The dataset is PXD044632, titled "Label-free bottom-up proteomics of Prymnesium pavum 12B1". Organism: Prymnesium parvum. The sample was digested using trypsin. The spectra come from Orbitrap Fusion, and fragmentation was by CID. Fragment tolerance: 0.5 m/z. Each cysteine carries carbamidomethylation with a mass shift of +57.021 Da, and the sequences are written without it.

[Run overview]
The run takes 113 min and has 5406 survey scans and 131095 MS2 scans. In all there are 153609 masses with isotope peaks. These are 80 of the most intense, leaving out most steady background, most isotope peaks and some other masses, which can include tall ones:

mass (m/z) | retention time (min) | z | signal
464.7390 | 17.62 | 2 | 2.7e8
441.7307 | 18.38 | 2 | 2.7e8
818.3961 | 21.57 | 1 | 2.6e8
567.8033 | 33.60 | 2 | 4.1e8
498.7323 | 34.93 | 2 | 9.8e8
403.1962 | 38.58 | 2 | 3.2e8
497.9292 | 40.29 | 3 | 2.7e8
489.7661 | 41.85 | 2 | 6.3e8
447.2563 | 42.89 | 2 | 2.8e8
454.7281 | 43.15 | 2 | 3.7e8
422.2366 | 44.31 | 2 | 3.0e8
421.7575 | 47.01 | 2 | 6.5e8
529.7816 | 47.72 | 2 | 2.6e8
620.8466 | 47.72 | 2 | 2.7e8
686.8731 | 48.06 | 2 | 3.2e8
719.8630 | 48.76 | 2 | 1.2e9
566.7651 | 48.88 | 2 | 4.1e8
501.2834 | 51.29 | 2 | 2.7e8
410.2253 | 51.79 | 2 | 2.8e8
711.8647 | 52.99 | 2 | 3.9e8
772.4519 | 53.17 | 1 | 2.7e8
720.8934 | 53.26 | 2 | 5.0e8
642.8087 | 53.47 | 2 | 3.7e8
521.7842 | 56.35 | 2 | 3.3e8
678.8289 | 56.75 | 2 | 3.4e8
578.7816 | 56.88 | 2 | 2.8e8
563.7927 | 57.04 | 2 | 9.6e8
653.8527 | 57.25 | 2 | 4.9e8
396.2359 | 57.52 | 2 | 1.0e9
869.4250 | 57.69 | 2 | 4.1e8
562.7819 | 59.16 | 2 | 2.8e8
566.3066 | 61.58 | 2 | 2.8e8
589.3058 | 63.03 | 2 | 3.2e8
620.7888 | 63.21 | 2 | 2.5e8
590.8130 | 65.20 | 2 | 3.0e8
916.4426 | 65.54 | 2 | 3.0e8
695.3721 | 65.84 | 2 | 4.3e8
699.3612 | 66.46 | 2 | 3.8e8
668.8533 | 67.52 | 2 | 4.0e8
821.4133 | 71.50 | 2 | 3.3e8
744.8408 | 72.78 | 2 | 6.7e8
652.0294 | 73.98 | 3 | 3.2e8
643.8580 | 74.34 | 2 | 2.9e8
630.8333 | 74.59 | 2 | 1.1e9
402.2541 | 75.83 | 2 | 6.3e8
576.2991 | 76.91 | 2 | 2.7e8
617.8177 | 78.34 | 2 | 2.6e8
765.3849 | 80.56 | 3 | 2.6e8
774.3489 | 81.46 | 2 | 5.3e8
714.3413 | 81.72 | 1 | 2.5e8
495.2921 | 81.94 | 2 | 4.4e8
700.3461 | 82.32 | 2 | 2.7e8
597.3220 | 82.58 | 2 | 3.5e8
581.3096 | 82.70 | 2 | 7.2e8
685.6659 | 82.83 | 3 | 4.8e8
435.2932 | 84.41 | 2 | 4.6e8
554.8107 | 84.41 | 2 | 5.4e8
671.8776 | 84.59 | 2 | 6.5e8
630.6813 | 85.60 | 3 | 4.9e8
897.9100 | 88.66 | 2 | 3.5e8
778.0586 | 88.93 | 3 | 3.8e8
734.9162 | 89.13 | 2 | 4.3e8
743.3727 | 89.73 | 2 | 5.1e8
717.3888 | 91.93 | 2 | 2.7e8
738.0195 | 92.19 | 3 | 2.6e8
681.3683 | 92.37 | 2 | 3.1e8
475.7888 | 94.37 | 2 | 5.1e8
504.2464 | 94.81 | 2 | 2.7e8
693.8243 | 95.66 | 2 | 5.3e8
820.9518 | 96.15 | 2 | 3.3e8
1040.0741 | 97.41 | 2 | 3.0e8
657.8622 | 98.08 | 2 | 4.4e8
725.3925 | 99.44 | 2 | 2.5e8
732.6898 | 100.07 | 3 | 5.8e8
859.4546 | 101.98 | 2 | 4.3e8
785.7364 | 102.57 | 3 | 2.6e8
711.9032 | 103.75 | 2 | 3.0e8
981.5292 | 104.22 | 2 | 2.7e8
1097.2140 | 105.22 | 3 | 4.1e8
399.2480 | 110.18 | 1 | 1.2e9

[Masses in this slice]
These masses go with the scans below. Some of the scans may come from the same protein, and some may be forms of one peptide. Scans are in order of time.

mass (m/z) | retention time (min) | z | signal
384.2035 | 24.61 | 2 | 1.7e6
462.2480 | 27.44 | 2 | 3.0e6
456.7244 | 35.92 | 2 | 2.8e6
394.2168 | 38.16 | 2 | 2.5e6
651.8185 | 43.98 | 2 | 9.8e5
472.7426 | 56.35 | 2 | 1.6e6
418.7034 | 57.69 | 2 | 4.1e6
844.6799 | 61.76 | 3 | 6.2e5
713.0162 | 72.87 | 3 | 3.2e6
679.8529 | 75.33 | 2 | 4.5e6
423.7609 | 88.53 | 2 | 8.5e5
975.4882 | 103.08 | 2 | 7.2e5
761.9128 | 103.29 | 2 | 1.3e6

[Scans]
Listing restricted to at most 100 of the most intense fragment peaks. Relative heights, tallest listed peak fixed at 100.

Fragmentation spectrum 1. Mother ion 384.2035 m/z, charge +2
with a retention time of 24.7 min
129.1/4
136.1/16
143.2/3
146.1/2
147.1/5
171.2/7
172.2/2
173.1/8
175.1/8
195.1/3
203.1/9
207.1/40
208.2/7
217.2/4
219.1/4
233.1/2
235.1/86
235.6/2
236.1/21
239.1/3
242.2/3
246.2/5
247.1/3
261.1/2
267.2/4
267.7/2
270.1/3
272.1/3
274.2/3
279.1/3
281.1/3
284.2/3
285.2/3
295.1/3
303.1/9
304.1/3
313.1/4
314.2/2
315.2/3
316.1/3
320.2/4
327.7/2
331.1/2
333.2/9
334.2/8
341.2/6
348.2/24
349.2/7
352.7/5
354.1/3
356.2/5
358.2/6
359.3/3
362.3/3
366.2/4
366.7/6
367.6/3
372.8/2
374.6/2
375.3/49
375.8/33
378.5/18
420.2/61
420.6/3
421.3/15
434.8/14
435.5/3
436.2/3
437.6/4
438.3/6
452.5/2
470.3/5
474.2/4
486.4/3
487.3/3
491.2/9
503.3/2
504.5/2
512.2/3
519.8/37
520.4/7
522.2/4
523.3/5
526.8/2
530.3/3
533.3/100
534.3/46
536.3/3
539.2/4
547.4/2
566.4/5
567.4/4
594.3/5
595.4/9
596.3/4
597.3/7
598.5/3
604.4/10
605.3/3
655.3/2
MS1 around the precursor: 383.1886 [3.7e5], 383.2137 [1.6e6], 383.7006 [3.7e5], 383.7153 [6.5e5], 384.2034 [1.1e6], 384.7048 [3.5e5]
Best candidate: YAISSAR
ID confidence: fair
Competing matches: YALSSAR - speculative
The sequence fits with Ile and with Leu.
Source protein: Fimbrin (AB1Y20_004767, A0AB34IXE3)
Peak labels for the leading candidate:
y1 175.1
a2 207.1
b2 235.1
y2 246.2
y6^2 303.1
a3 320.2
y3 333.2
b3 348.2
precursor-H2O^2 375.3
y4 420.2
b5 522.2
y5 533.3
y5 iso1 534.3
y6 604.4
y6 iso1 605.3

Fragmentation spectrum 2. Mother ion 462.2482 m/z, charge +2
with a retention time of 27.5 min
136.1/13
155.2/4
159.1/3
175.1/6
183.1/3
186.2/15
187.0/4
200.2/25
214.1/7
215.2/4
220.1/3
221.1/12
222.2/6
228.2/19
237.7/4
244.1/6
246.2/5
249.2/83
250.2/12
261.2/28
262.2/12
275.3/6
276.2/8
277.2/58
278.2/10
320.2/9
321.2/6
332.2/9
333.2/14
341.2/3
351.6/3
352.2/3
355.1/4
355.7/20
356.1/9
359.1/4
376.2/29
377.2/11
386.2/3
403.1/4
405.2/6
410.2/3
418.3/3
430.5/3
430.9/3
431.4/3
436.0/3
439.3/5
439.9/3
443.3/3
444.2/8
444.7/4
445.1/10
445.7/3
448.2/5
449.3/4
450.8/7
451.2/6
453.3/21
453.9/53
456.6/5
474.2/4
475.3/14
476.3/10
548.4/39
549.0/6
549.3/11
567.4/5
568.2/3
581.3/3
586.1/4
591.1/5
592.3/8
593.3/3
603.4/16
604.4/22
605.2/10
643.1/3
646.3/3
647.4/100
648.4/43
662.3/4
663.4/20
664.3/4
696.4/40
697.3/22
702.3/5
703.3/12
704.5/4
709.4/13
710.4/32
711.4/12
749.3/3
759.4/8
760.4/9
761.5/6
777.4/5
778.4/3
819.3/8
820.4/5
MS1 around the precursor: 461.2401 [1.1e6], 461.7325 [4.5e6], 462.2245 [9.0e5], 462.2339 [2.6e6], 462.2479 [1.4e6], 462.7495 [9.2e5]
Best candidate: YIVSQGTR
ID confidence: firm
Source protein: Fimbrin (AB1Y20_004767, A0AB34IXE3)
Peak labels:
y1 175.1
a2 249.2
y2 276.2
b2 277.2
y3 333.2
b3 376.2
y4-H2O 443.3
precursor-H2O^2 453.3
y5 548.4
y6 647.4
b7 749.3
y7 760.4

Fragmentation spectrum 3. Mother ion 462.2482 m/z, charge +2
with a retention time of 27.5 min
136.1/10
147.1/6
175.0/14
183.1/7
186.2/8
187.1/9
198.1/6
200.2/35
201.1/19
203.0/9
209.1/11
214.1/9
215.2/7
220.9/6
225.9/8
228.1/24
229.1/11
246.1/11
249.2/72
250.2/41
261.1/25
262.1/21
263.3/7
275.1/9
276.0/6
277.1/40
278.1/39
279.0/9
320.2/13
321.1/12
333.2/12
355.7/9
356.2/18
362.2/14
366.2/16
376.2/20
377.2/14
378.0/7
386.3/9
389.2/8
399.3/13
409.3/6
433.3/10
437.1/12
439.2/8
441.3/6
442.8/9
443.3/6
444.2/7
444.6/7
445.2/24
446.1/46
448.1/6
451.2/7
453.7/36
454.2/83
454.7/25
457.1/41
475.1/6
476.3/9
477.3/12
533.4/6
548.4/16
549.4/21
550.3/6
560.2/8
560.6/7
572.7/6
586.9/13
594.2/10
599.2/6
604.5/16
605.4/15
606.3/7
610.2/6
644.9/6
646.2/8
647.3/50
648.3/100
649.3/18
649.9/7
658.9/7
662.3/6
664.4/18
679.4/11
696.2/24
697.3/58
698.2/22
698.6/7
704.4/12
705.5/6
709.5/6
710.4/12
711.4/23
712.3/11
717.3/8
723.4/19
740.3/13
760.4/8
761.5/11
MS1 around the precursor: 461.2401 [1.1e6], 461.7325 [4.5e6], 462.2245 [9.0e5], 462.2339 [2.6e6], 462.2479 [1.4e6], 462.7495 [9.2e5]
The same precursor as scan 2 and at about the same time. The peaks in common include scan 2's b2, b3, y1, y3, y5, y6 and y7.
Best candidate: YIVSQGTR
ID confidence: good
Source protein: Fimbrin (AB1Y20_004767, A0AB34IXE3)
Peak labels:
y1 175.0
a2 249.2
b2 277.1
y3 333.2
b3 376.2
y4-H2O 443.3
y4-NH3 444.2
b4-H2O 445.2
precursor-NH3^2 454.2
y5 548.4
y6 647.3
b6 648.3
b6 iso1 649.3
y7 760.4

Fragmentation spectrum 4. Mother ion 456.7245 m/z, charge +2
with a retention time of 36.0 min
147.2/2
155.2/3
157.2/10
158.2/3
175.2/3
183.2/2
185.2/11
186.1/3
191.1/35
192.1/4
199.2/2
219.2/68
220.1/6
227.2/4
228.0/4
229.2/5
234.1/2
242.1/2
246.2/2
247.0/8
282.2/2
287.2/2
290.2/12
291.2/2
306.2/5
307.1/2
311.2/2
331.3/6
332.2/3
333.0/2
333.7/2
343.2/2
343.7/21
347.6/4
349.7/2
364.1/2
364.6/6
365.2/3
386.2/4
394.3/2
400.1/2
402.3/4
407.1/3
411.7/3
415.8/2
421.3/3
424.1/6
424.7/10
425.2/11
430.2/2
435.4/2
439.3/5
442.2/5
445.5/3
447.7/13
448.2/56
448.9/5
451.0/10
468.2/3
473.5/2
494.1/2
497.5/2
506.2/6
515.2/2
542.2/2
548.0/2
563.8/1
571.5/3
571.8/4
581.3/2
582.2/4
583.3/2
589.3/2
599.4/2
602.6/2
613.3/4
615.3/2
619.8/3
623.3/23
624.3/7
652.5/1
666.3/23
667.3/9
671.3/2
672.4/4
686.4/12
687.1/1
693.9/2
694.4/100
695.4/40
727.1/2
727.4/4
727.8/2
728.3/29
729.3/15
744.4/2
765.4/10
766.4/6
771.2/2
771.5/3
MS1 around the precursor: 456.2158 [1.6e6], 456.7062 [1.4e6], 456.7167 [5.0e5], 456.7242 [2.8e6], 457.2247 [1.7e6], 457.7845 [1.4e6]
Best candidate: FAAYEPSK
ID confidence: firm
Source protein: PS II complex 12 kDa extrinsic protein (AB1Y20_003773, A0AB34J7H6)
Peak labels:
y1 147.2
a2 191.1
b2 219.2
b3 290.2
y3 331.3
a4 425.2
precursor-H2O^2 447.7
b5 582.2
y5 623.3
y5 iso1 624.3
y6 694.4
y6 iso1 695.4
y7 765.4

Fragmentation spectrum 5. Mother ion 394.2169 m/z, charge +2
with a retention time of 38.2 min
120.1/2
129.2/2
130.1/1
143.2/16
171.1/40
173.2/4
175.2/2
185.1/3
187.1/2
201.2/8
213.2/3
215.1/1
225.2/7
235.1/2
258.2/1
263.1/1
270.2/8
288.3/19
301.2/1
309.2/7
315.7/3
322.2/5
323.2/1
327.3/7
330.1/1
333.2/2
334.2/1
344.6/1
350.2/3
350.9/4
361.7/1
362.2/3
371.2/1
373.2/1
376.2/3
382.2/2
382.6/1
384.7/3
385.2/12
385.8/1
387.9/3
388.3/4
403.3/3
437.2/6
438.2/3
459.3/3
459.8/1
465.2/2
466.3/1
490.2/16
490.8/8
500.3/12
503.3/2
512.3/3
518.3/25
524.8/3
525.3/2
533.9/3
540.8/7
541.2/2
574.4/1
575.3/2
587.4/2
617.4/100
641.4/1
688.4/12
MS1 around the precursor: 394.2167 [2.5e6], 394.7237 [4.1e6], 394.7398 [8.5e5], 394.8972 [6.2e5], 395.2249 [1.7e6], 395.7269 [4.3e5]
Best candidate: VAVDDLR
ID confidence: firm
Source protein: Aminotransferase class I/classII large domain-containing protein (AB1Y20_015718, A0AB34JYK1)
Peak labels:
a2 143.2
b2 171.1
y1 175.2
y2 288.3
y5^2 309.2
y3 403.3
b5 500.3
y4 518.3
y5 617.4
y6 688.4

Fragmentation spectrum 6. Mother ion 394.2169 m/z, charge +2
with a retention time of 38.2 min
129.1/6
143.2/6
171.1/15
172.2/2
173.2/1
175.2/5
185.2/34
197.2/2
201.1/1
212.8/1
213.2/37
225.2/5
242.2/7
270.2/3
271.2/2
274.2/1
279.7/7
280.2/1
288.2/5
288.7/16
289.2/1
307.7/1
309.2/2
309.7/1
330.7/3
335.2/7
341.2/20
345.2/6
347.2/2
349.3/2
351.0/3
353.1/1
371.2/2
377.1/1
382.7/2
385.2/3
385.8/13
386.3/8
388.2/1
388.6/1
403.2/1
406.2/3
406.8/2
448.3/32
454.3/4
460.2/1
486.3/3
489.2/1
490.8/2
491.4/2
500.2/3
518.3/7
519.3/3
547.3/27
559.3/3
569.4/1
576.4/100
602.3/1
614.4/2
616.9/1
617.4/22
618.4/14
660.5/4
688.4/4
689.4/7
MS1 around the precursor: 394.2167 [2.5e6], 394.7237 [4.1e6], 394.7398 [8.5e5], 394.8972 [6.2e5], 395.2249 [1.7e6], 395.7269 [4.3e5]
Same precursor as scan 5 and at about the same time. The peaks in common include scan 5's b2, y1, y2, y4, y5, y5^2 and y6.
Best candidate: VAVDDLR
ID confidence: firm
Source protein: Aminotransferase class I/classII large domain-containing protein (AB1Y20_015718, A0AB34JYK1)
Peak labels:
a2 143.2
b2 171.1
y1 175.2
a3 242.2
y2 288.2
y5^2 309.2
y4 518.3
y5 617.4
y6 688.4

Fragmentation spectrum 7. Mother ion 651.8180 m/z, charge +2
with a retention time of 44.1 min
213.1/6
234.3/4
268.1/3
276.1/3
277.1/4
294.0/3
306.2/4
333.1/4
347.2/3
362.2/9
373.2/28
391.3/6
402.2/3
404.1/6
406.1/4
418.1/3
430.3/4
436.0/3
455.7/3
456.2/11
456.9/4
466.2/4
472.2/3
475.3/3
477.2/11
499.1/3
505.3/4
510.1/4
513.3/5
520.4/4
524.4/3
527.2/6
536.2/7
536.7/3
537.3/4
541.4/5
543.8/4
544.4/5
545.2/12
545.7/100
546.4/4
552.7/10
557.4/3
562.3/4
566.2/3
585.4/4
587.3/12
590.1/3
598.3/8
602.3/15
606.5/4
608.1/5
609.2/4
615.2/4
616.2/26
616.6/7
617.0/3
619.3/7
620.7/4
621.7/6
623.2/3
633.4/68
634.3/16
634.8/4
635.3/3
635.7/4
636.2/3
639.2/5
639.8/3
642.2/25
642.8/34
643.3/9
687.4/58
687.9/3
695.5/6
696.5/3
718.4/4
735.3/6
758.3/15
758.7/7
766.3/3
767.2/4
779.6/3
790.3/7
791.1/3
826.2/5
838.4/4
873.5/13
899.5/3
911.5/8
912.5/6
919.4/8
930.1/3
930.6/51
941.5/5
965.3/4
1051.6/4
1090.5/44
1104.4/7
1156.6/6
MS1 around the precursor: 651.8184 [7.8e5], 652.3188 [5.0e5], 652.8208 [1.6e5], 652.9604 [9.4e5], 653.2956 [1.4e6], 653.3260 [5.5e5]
Best candidate: VLCGDAPLDSQK
ID confidence: firm
Source protein: Tyrosine specific protein phosphatases domain-containing protein (AB1Y20_017587, A0AB34JM10)
Peak labels:
b2 213.1
y3 362.2
b3 373.2
a4 402.2
y4 477.2
b5-H2O 527.2
b5 545.2
y10^2 545.7
b6-H2O 598.3
y11^2 602.3
b6 616.2
precursor-H2O^2 642.8
y6 687.4
y7 758.3
y8 873.5
y9 930.6
b9 941.5
y10 1090.5
b11 1156.6

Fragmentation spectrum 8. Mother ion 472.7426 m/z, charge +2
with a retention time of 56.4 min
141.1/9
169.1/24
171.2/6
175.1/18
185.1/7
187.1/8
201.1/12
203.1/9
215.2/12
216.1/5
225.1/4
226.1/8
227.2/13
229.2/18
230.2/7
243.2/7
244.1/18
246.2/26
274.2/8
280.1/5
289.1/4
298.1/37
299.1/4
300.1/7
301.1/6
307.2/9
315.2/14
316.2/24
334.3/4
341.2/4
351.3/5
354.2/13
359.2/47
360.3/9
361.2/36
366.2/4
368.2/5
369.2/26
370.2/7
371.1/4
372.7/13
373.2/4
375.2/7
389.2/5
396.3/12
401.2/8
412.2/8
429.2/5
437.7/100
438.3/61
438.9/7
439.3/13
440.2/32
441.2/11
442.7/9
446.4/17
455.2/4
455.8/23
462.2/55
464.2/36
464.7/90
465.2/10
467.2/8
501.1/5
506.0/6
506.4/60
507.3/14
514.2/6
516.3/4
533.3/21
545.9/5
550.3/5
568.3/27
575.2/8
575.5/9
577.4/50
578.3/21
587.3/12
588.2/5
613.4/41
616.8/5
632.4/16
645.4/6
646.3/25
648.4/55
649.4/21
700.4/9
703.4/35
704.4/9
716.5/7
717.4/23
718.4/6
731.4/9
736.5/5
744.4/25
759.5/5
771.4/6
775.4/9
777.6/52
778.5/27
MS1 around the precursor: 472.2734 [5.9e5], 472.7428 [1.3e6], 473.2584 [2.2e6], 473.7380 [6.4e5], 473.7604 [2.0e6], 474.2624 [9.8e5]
Best candidate: no confident match

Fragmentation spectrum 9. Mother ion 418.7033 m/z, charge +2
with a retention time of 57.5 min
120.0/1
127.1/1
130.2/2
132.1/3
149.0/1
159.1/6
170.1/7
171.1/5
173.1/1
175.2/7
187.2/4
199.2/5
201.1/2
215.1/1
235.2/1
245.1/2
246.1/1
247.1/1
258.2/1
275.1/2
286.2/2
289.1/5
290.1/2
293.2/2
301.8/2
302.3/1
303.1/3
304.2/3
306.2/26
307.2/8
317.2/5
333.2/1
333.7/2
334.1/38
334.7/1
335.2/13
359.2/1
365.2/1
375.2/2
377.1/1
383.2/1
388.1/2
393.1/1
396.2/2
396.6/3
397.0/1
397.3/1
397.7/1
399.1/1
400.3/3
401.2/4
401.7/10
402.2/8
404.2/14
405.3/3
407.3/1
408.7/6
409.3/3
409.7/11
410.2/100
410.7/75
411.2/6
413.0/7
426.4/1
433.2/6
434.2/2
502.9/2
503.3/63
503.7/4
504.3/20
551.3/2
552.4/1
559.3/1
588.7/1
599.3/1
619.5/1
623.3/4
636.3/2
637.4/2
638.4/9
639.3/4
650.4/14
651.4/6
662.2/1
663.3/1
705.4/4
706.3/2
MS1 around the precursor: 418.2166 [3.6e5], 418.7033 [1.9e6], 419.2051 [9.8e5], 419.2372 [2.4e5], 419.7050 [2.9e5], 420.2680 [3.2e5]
Best candidate: DAFWAAR
ID confidence: good
Source protein: Uncharacterized protein (AB1Y20_003450, A0AB34JE82)
Peak labels:
y1 175.2
b2 187.2
a3 306.2
b3 334.1
precursor-H2O^2 410.2
precursor-NH3^2 410.7
y4 503.3
y5 650.4
y5 iso1 651.4

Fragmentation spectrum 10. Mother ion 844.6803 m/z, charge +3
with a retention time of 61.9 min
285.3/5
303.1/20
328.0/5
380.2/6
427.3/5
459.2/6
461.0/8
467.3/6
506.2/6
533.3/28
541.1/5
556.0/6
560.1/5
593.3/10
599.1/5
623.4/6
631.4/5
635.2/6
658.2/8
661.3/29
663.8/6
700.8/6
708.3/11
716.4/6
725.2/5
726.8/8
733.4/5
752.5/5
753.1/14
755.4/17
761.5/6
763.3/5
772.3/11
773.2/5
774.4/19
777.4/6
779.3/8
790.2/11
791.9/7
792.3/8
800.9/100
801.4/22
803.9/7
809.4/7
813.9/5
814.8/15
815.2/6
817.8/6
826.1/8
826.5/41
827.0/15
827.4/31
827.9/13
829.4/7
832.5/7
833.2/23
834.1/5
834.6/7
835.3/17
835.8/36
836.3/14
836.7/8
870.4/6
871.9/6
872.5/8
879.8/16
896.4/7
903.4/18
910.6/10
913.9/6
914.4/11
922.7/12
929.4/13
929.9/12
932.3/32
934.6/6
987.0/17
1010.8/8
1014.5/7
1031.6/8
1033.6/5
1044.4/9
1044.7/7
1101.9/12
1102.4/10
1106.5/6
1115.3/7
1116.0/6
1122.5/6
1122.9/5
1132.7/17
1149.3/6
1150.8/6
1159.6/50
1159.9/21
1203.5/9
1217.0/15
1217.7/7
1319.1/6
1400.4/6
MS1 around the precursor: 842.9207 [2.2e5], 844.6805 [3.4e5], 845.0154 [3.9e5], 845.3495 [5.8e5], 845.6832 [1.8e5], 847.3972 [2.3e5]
Best candidate: VDDDDDDAAPHYATQELQDDQR
ID confidence: firm
Source protein: Tyrosine specific protein phosphatases domain-containing protein (AB1Y20_017587, A0AB34JM10)
Peak labels:
y2 303.1
b4-H2O 427.3
y4 533.3
b5 560.1
y5 661.3
b13^2 700.8
y12^2 752.5
b7-H2O 772.3
b7-H2O iso1 773.2
y6 774.4
b7 790.2
y13^2 800.9
y15^2 871.9
b16^2 879.8
y7 903.4
b9-H2O 914.4
y16^2 929.4
b9 932.3
y17^2 987.0
y8-NH3 1014.5
y8 1031.6
y18^2 1044.4
y19^2 1101.9
y9 1132.7
y20^2 1159.6
y10 1203.5
y21^2 1217.0

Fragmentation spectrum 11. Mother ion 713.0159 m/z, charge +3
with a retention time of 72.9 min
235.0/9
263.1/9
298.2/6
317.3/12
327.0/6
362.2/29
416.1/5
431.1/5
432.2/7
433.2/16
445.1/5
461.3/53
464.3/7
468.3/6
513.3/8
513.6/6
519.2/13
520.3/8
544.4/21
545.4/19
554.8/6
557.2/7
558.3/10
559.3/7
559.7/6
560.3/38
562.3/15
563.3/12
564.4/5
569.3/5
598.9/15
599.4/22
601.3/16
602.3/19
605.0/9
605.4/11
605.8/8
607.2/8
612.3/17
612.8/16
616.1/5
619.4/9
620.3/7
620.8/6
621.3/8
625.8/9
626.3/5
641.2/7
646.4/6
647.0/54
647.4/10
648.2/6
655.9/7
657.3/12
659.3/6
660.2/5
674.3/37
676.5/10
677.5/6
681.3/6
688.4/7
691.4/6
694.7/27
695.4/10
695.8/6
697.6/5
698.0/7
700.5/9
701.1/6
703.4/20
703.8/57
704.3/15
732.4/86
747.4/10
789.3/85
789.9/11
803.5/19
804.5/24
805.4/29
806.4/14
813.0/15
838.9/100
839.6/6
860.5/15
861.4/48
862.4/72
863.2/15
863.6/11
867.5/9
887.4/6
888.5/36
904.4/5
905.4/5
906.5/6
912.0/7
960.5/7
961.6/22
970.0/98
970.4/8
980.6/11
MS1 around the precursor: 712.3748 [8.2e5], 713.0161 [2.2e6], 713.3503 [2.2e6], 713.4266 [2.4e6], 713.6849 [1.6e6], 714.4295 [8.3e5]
Best candidate: VVYVVNPDNPSGTWHPAER
ID confidence: good
Source protein: Aminotransferase class I/classII large domain-containing protein (AB1Y20_015718, A0AB34JYK1)
Peak labels:
b3 362.2
b4 461.3
b5 560.3
y10^2 569.3
y11^2 626.3
y17^3 647.0
b6-NH3 657.3
b6 674.3
y13^2 732.4
y14^2 789.3
y15^2 838.9
y16^2 888.5
y17^2 970.0

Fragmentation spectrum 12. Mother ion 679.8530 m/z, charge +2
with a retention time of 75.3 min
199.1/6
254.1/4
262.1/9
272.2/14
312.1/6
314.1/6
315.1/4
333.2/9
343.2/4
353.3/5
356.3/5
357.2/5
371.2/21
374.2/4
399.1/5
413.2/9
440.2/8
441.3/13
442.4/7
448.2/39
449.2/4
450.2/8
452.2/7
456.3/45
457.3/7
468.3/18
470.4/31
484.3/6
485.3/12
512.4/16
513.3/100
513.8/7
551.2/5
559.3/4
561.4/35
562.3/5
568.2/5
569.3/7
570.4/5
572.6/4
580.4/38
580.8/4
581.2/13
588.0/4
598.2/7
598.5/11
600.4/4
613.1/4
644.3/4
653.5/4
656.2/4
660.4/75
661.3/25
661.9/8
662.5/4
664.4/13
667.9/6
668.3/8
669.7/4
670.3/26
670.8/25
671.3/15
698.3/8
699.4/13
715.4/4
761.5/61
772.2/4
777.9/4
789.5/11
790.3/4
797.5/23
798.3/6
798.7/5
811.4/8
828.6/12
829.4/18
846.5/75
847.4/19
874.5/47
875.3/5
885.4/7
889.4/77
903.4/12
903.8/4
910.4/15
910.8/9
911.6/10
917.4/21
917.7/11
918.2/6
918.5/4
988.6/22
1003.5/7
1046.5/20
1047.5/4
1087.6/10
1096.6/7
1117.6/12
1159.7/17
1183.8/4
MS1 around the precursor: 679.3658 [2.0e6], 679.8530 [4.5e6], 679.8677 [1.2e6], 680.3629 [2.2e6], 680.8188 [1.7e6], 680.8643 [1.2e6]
Best candidate: LGANELTFGPSPR
ID confidence: firm
Source protein: Aminotransferase class I/classII large domain-containing protein (AB1Y20_015718, A0AB34JYK1)
Peak labels:
y2 272.2
b4 356.3
y4 456.3
b5-NH3 468.3
b5 485.3
y5 513.3
y10^2 559.3
b6-H2O 580.4
b6 598.5
y6 660.4
y6 iso1 661.3
precursor-H2O^2 670.8
b7 699.4
y7 761.5
b8-NH3 829.4
b8 846.5
b8 iso1 847.4
y8 874.5
y8 iso1 875.3
b9-H2O 885.4
b9 903.4
y9 1003.5
b11 1087.6
y10 1117.6

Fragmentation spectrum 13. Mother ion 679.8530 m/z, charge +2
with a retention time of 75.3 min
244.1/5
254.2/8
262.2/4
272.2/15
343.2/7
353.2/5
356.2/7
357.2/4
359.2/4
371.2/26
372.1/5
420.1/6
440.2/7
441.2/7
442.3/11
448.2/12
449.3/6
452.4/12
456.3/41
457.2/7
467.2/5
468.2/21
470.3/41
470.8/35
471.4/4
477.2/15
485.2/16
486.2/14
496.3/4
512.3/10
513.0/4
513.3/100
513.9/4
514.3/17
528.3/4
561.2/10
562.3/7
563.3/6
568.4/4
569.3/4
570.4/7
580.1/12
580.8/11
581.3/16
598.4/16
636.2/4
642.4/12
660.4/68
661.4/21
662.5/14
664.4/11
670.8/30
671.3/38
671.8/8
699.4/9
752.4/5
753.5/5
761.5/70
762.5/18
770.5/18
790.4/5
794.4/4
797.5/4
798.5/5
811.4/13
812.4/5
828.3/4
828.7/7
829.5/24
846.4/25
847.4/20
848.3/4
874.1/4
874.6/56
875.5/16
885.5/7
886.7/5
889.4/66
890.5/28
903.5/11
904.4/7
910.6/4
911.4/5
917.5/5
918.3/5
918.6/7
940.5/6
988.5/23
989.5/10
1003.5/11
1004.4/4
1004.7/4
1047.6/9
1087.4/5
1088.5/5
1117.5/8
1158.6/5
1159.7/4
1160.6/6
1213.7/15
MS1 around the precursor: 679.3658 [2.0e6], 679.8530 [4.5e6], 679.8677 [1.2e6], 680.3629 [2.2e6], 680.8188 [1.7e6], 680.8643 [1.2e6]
Same precursor as scan 12 and at about the same time. Shared peaks include scan 12's y2, y4, y5, y6, y7, y8, y9 and y10.
Best candidate: LGANELTFGPSPR
ID confidence: firm
Source protein: Aminotransferase class I/classII large domain-containing protein (AB1Y20_015718, A0AB34JYK1)
Peak labels:
y2-H2O 254.2
y2 272.2
b4 356.2
y3 359.2
y4 456.3
b5-H2O 467.2
b5-NH3 468.2
b5 485.2
y5-NH3 496.3
y5 513.3
a6 570.4
b6-NH3 581.3
b6 598.4
y6-H2O 642.4
y6 660.4
y6 iso1 661.4
precursor-H2O^2 671.3
b7 699.4
y7 761.5
y7 iso1 762.5
b8-NH3 829.5
b8 846.4
y8 874.6
y8 iso1 875.5
b9-H2O 885.5
b9-H2O iso1 886.7
b9 903.5
b9 iso1 904.4
y9 1003.5
y9 iso1 1004.4
y10 1117.5

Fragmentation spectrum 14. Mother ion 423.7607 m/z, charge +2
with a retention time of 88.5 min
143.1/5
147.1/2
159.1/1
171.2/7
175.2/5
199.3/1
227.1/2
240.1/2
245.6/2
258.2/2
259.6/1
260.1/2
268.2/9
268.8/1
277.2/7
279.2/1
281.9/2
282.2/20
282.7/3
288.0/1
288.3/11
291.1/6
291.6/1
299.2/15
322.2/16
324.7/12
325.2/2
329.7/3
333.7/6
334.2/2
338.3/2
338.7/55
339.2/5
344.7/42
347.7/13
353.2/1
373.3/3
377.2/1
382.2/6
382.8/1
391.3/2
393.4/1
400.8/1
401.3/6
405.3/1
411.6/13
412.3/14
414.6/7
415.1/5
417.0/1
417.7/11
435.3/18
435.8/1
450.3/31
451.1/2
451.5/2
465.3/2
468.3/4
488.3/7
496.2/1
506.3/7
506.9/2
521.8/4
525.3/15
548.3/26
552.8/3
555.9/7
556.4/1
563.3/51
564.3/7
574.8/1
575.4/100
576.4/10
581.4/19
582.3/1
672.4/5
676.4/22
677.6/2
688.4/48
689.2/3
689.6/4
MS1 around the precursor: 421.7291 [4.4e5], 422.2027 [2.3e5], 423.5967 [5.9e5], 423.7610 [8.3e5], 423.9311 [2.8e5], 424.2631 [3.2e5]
Best candidate: GLQLLFR
ID confidence: firm
Source protein: Uncharacterized protein (AB1Y20_003450, A0AB34JE82)
Peak labels:
a2 143.1
b2 171.2
y1 175.2
b3-NH3 282.2
b3 299.2
y2 322.2
y5^2 338.7
b4 412.3
y3 435.3
b5 525.3
y4 548.3
b6 672.4
y5 676.4
y5 iso1 677.6

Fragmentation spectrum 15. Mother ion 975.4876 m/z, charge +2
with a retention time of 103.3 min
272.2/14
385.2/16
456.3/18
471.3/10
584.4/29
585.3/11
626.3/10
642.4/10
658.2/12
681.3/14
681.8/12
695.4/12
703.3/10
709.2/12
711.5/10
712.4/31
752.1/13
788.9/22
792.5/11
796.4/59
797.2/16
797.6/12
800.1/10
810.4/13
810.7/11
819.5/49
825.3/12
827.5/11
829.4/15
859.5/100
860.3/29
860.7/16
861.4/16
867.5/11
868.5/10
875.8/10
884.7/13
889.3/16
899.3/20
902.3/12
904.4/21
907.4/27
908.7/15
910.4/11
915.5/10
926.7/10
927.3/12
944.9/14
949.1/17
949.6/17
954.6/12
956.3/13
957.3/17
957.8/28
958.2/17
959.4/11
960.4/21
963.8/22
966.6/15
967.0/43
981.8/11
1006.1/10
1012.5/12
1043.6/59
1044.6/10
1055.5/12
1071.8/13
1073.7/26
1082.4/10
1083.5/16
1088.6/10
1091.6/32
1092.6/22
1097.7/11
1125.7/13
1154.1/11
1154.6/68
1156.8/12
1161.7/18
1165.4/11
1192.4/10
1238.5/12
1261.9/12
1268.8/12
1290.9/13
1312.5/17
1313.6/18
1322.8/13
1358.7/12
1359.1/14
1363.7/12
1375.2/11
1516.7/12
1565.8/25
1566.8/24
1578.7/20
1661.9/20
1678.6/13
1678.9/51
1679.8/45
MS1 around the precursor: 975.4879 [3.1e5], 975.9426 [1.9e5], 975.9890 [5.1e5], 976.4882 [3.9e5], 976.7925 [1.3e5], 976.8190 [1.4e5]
Best candidate: VSCSSASDLAIFQQALPR
ID confidence: firm
Source protein: Aminotransferase class I/classII large domain-containing protein (AB1Y20_015718, A0AB34JYK1)
Peak labels:
y2 272.2
y3 385.2
y4 456.3
y5 584.4
y5 iso1 585.3
y6-NH3 695.4
y6 712.4
y7 859.5
y7 iso1 860.3
b9 907.4
y8-H2O 954.6
b10-H2O 960.4
precursor-H2O^2 967.0
y9 1043.6
y9 iso1 1044.6
b11 1091.6
b11 iso1 1092.6
y10 1156.8
b12 1238.5
y12 1358.7
y14 1516.7
b15 1565.8
b15 iso1 1566.8
b16 1678.9
b16 iso1 1679.8

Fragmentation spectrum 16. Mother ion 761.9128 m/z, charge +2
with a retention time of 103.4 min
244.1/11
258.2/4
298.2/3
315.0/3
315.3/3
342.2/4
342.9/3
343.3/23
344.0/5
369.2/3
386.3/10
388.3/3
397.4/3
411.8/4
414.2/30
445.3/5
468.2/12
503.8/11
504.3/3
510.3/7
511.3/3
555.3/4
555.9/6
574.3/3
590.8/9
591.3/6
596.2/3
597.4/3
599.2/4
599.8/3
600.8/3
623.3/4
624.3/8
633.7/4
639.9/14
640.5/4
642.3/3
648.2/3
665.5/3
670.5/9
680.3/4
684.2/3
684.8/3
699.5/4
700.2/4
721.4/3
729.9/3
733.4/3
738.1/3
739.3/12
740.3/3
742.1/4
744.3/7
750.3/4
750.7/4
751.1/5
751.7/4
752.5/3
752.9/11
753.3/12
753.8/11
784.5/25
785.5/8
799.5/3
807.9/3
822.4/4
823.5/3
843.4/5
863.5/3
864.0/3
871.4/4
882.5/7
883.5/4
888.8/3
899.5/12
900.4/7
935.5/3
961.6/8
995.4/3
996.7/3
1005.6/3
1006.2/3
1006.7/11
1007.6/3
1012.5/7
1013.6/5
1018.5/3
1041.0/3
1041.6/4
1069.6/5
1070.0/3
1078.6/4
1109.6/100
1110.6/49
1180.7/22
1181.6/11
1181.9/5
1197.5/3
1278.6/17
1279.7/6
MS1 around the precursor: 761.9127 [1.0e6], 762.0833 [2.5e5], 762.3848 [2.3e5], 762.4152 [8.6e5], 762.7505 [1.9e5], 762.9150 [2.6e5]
Best candidate: WGVAPIDPLEAVQK
ID confidence: firm
Source protein: Uncharacterized protein (AB1Y20_003450, A0AB34JE82)
Peak labels:
b2 244.1
y2-NH3 258.2
b3 343.3
a4 386.3
b4 414.2
y4 445.3
b5 511.3
y5 574.3
y11^2 590.8
b6 624.3
y6-NH3 670.5
b7-H2O 721.4
b7 739.3
b7 iso1 740.3
precursor-H2O^2 752.9
y7 784.5
y7 iso1 785.5
y8-NH3 882.5
y8-NH3 iso1 883.5
y8 899.5
y8 iso1 900.4
y9 1012.5
y9 iso1 1013.6
b10 1078.6
y10 1109.6
y10 iso1 1110.6
y11 1180.7
y11 iso1 1181.6

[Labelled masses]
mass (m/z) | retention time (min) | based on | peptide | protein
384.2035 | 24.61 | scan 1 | YAISSAR (I or L uncertain) | Fimbrin (A0AB34IXE3)
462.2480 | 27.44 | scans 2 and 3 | YIVSQGTR | Fimbrin (A0AB34IXE3)
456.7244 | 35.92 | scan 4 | FAAYEPSK | PS II complex 12 kDa extrinsic protein (A0AB34J7H6)
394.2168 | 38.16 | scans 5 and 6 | VAVDDLR | Aminotransferase class I/classII large domain-containing protein (A0AB34JYK1)
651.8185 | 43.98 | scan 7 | VLCGDAPLDSQK | Tyrosine specific protein phosphatases domain-containing protein (A0AB34JM10)
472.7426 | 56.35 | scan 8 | unknown | -
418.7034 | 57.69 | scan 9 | DAFWAAR | Uncharacterized protein (A0AB34JE82)
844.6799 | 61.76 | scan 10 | VDDDDDDAAPHYATQELQDDQR | Tyrosine specific protein phosphatases domain-containing protein (A0AB34JM10)
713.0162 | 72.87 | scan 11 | VVYVVNPDNPSGTWHPAER | Aminotransferase class I/classII large domain-containing protein (A0AB34JYK1)
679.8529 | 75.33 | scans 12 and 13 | LGANELTFGPSPR | Aminotransferase class I/classII large domain-containing protein (A0AB34JYK1)
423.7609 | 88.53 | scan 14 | GLQLLFR | Uncharacterized protein (A0AB34JE82)
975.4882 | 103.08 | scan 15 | VSCSSASDLAIFQQALPR | Aminotransferase class I/classII large domain-containing protein (A0AB34JYK1)
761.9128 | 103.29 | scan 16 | WGVAPIDPLEAVQK | Uncharacterized protein (A0AB34JE82)

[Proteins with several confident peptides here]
- Scans 1, 2 and 3: 2 peptides of Fimbrin (AB1Y20_004767, A0AB34IXE3). These scans cover residues 494-501 and 750-756 of its 795 residues.
- Scans 5, 6, 11, 12, 13 and 15: 4 peptides of Aminotransferase class I/classII large domain-containing protein (AB1Y20_015718, A0AB34JYK1). These scans cover residues 53-65, 175-193, 226-232 and 362-379 of its 390 residues.
- Scans 7 and 10: 2 peptides of Tyrosine specific protein phosphatases domain-containing protein (AB1Y20_017587, A0AB34JM10). These scans cover residues 89-110 and 444-455 of its 665 residues.
- Scans 9, 14 and 16: 3 peptides of Uncharacterized protein (AB1Y20_003450, A0AB34JE82). These scans cover residues 128-141, 146-152 and 247-253 of its 438 residues.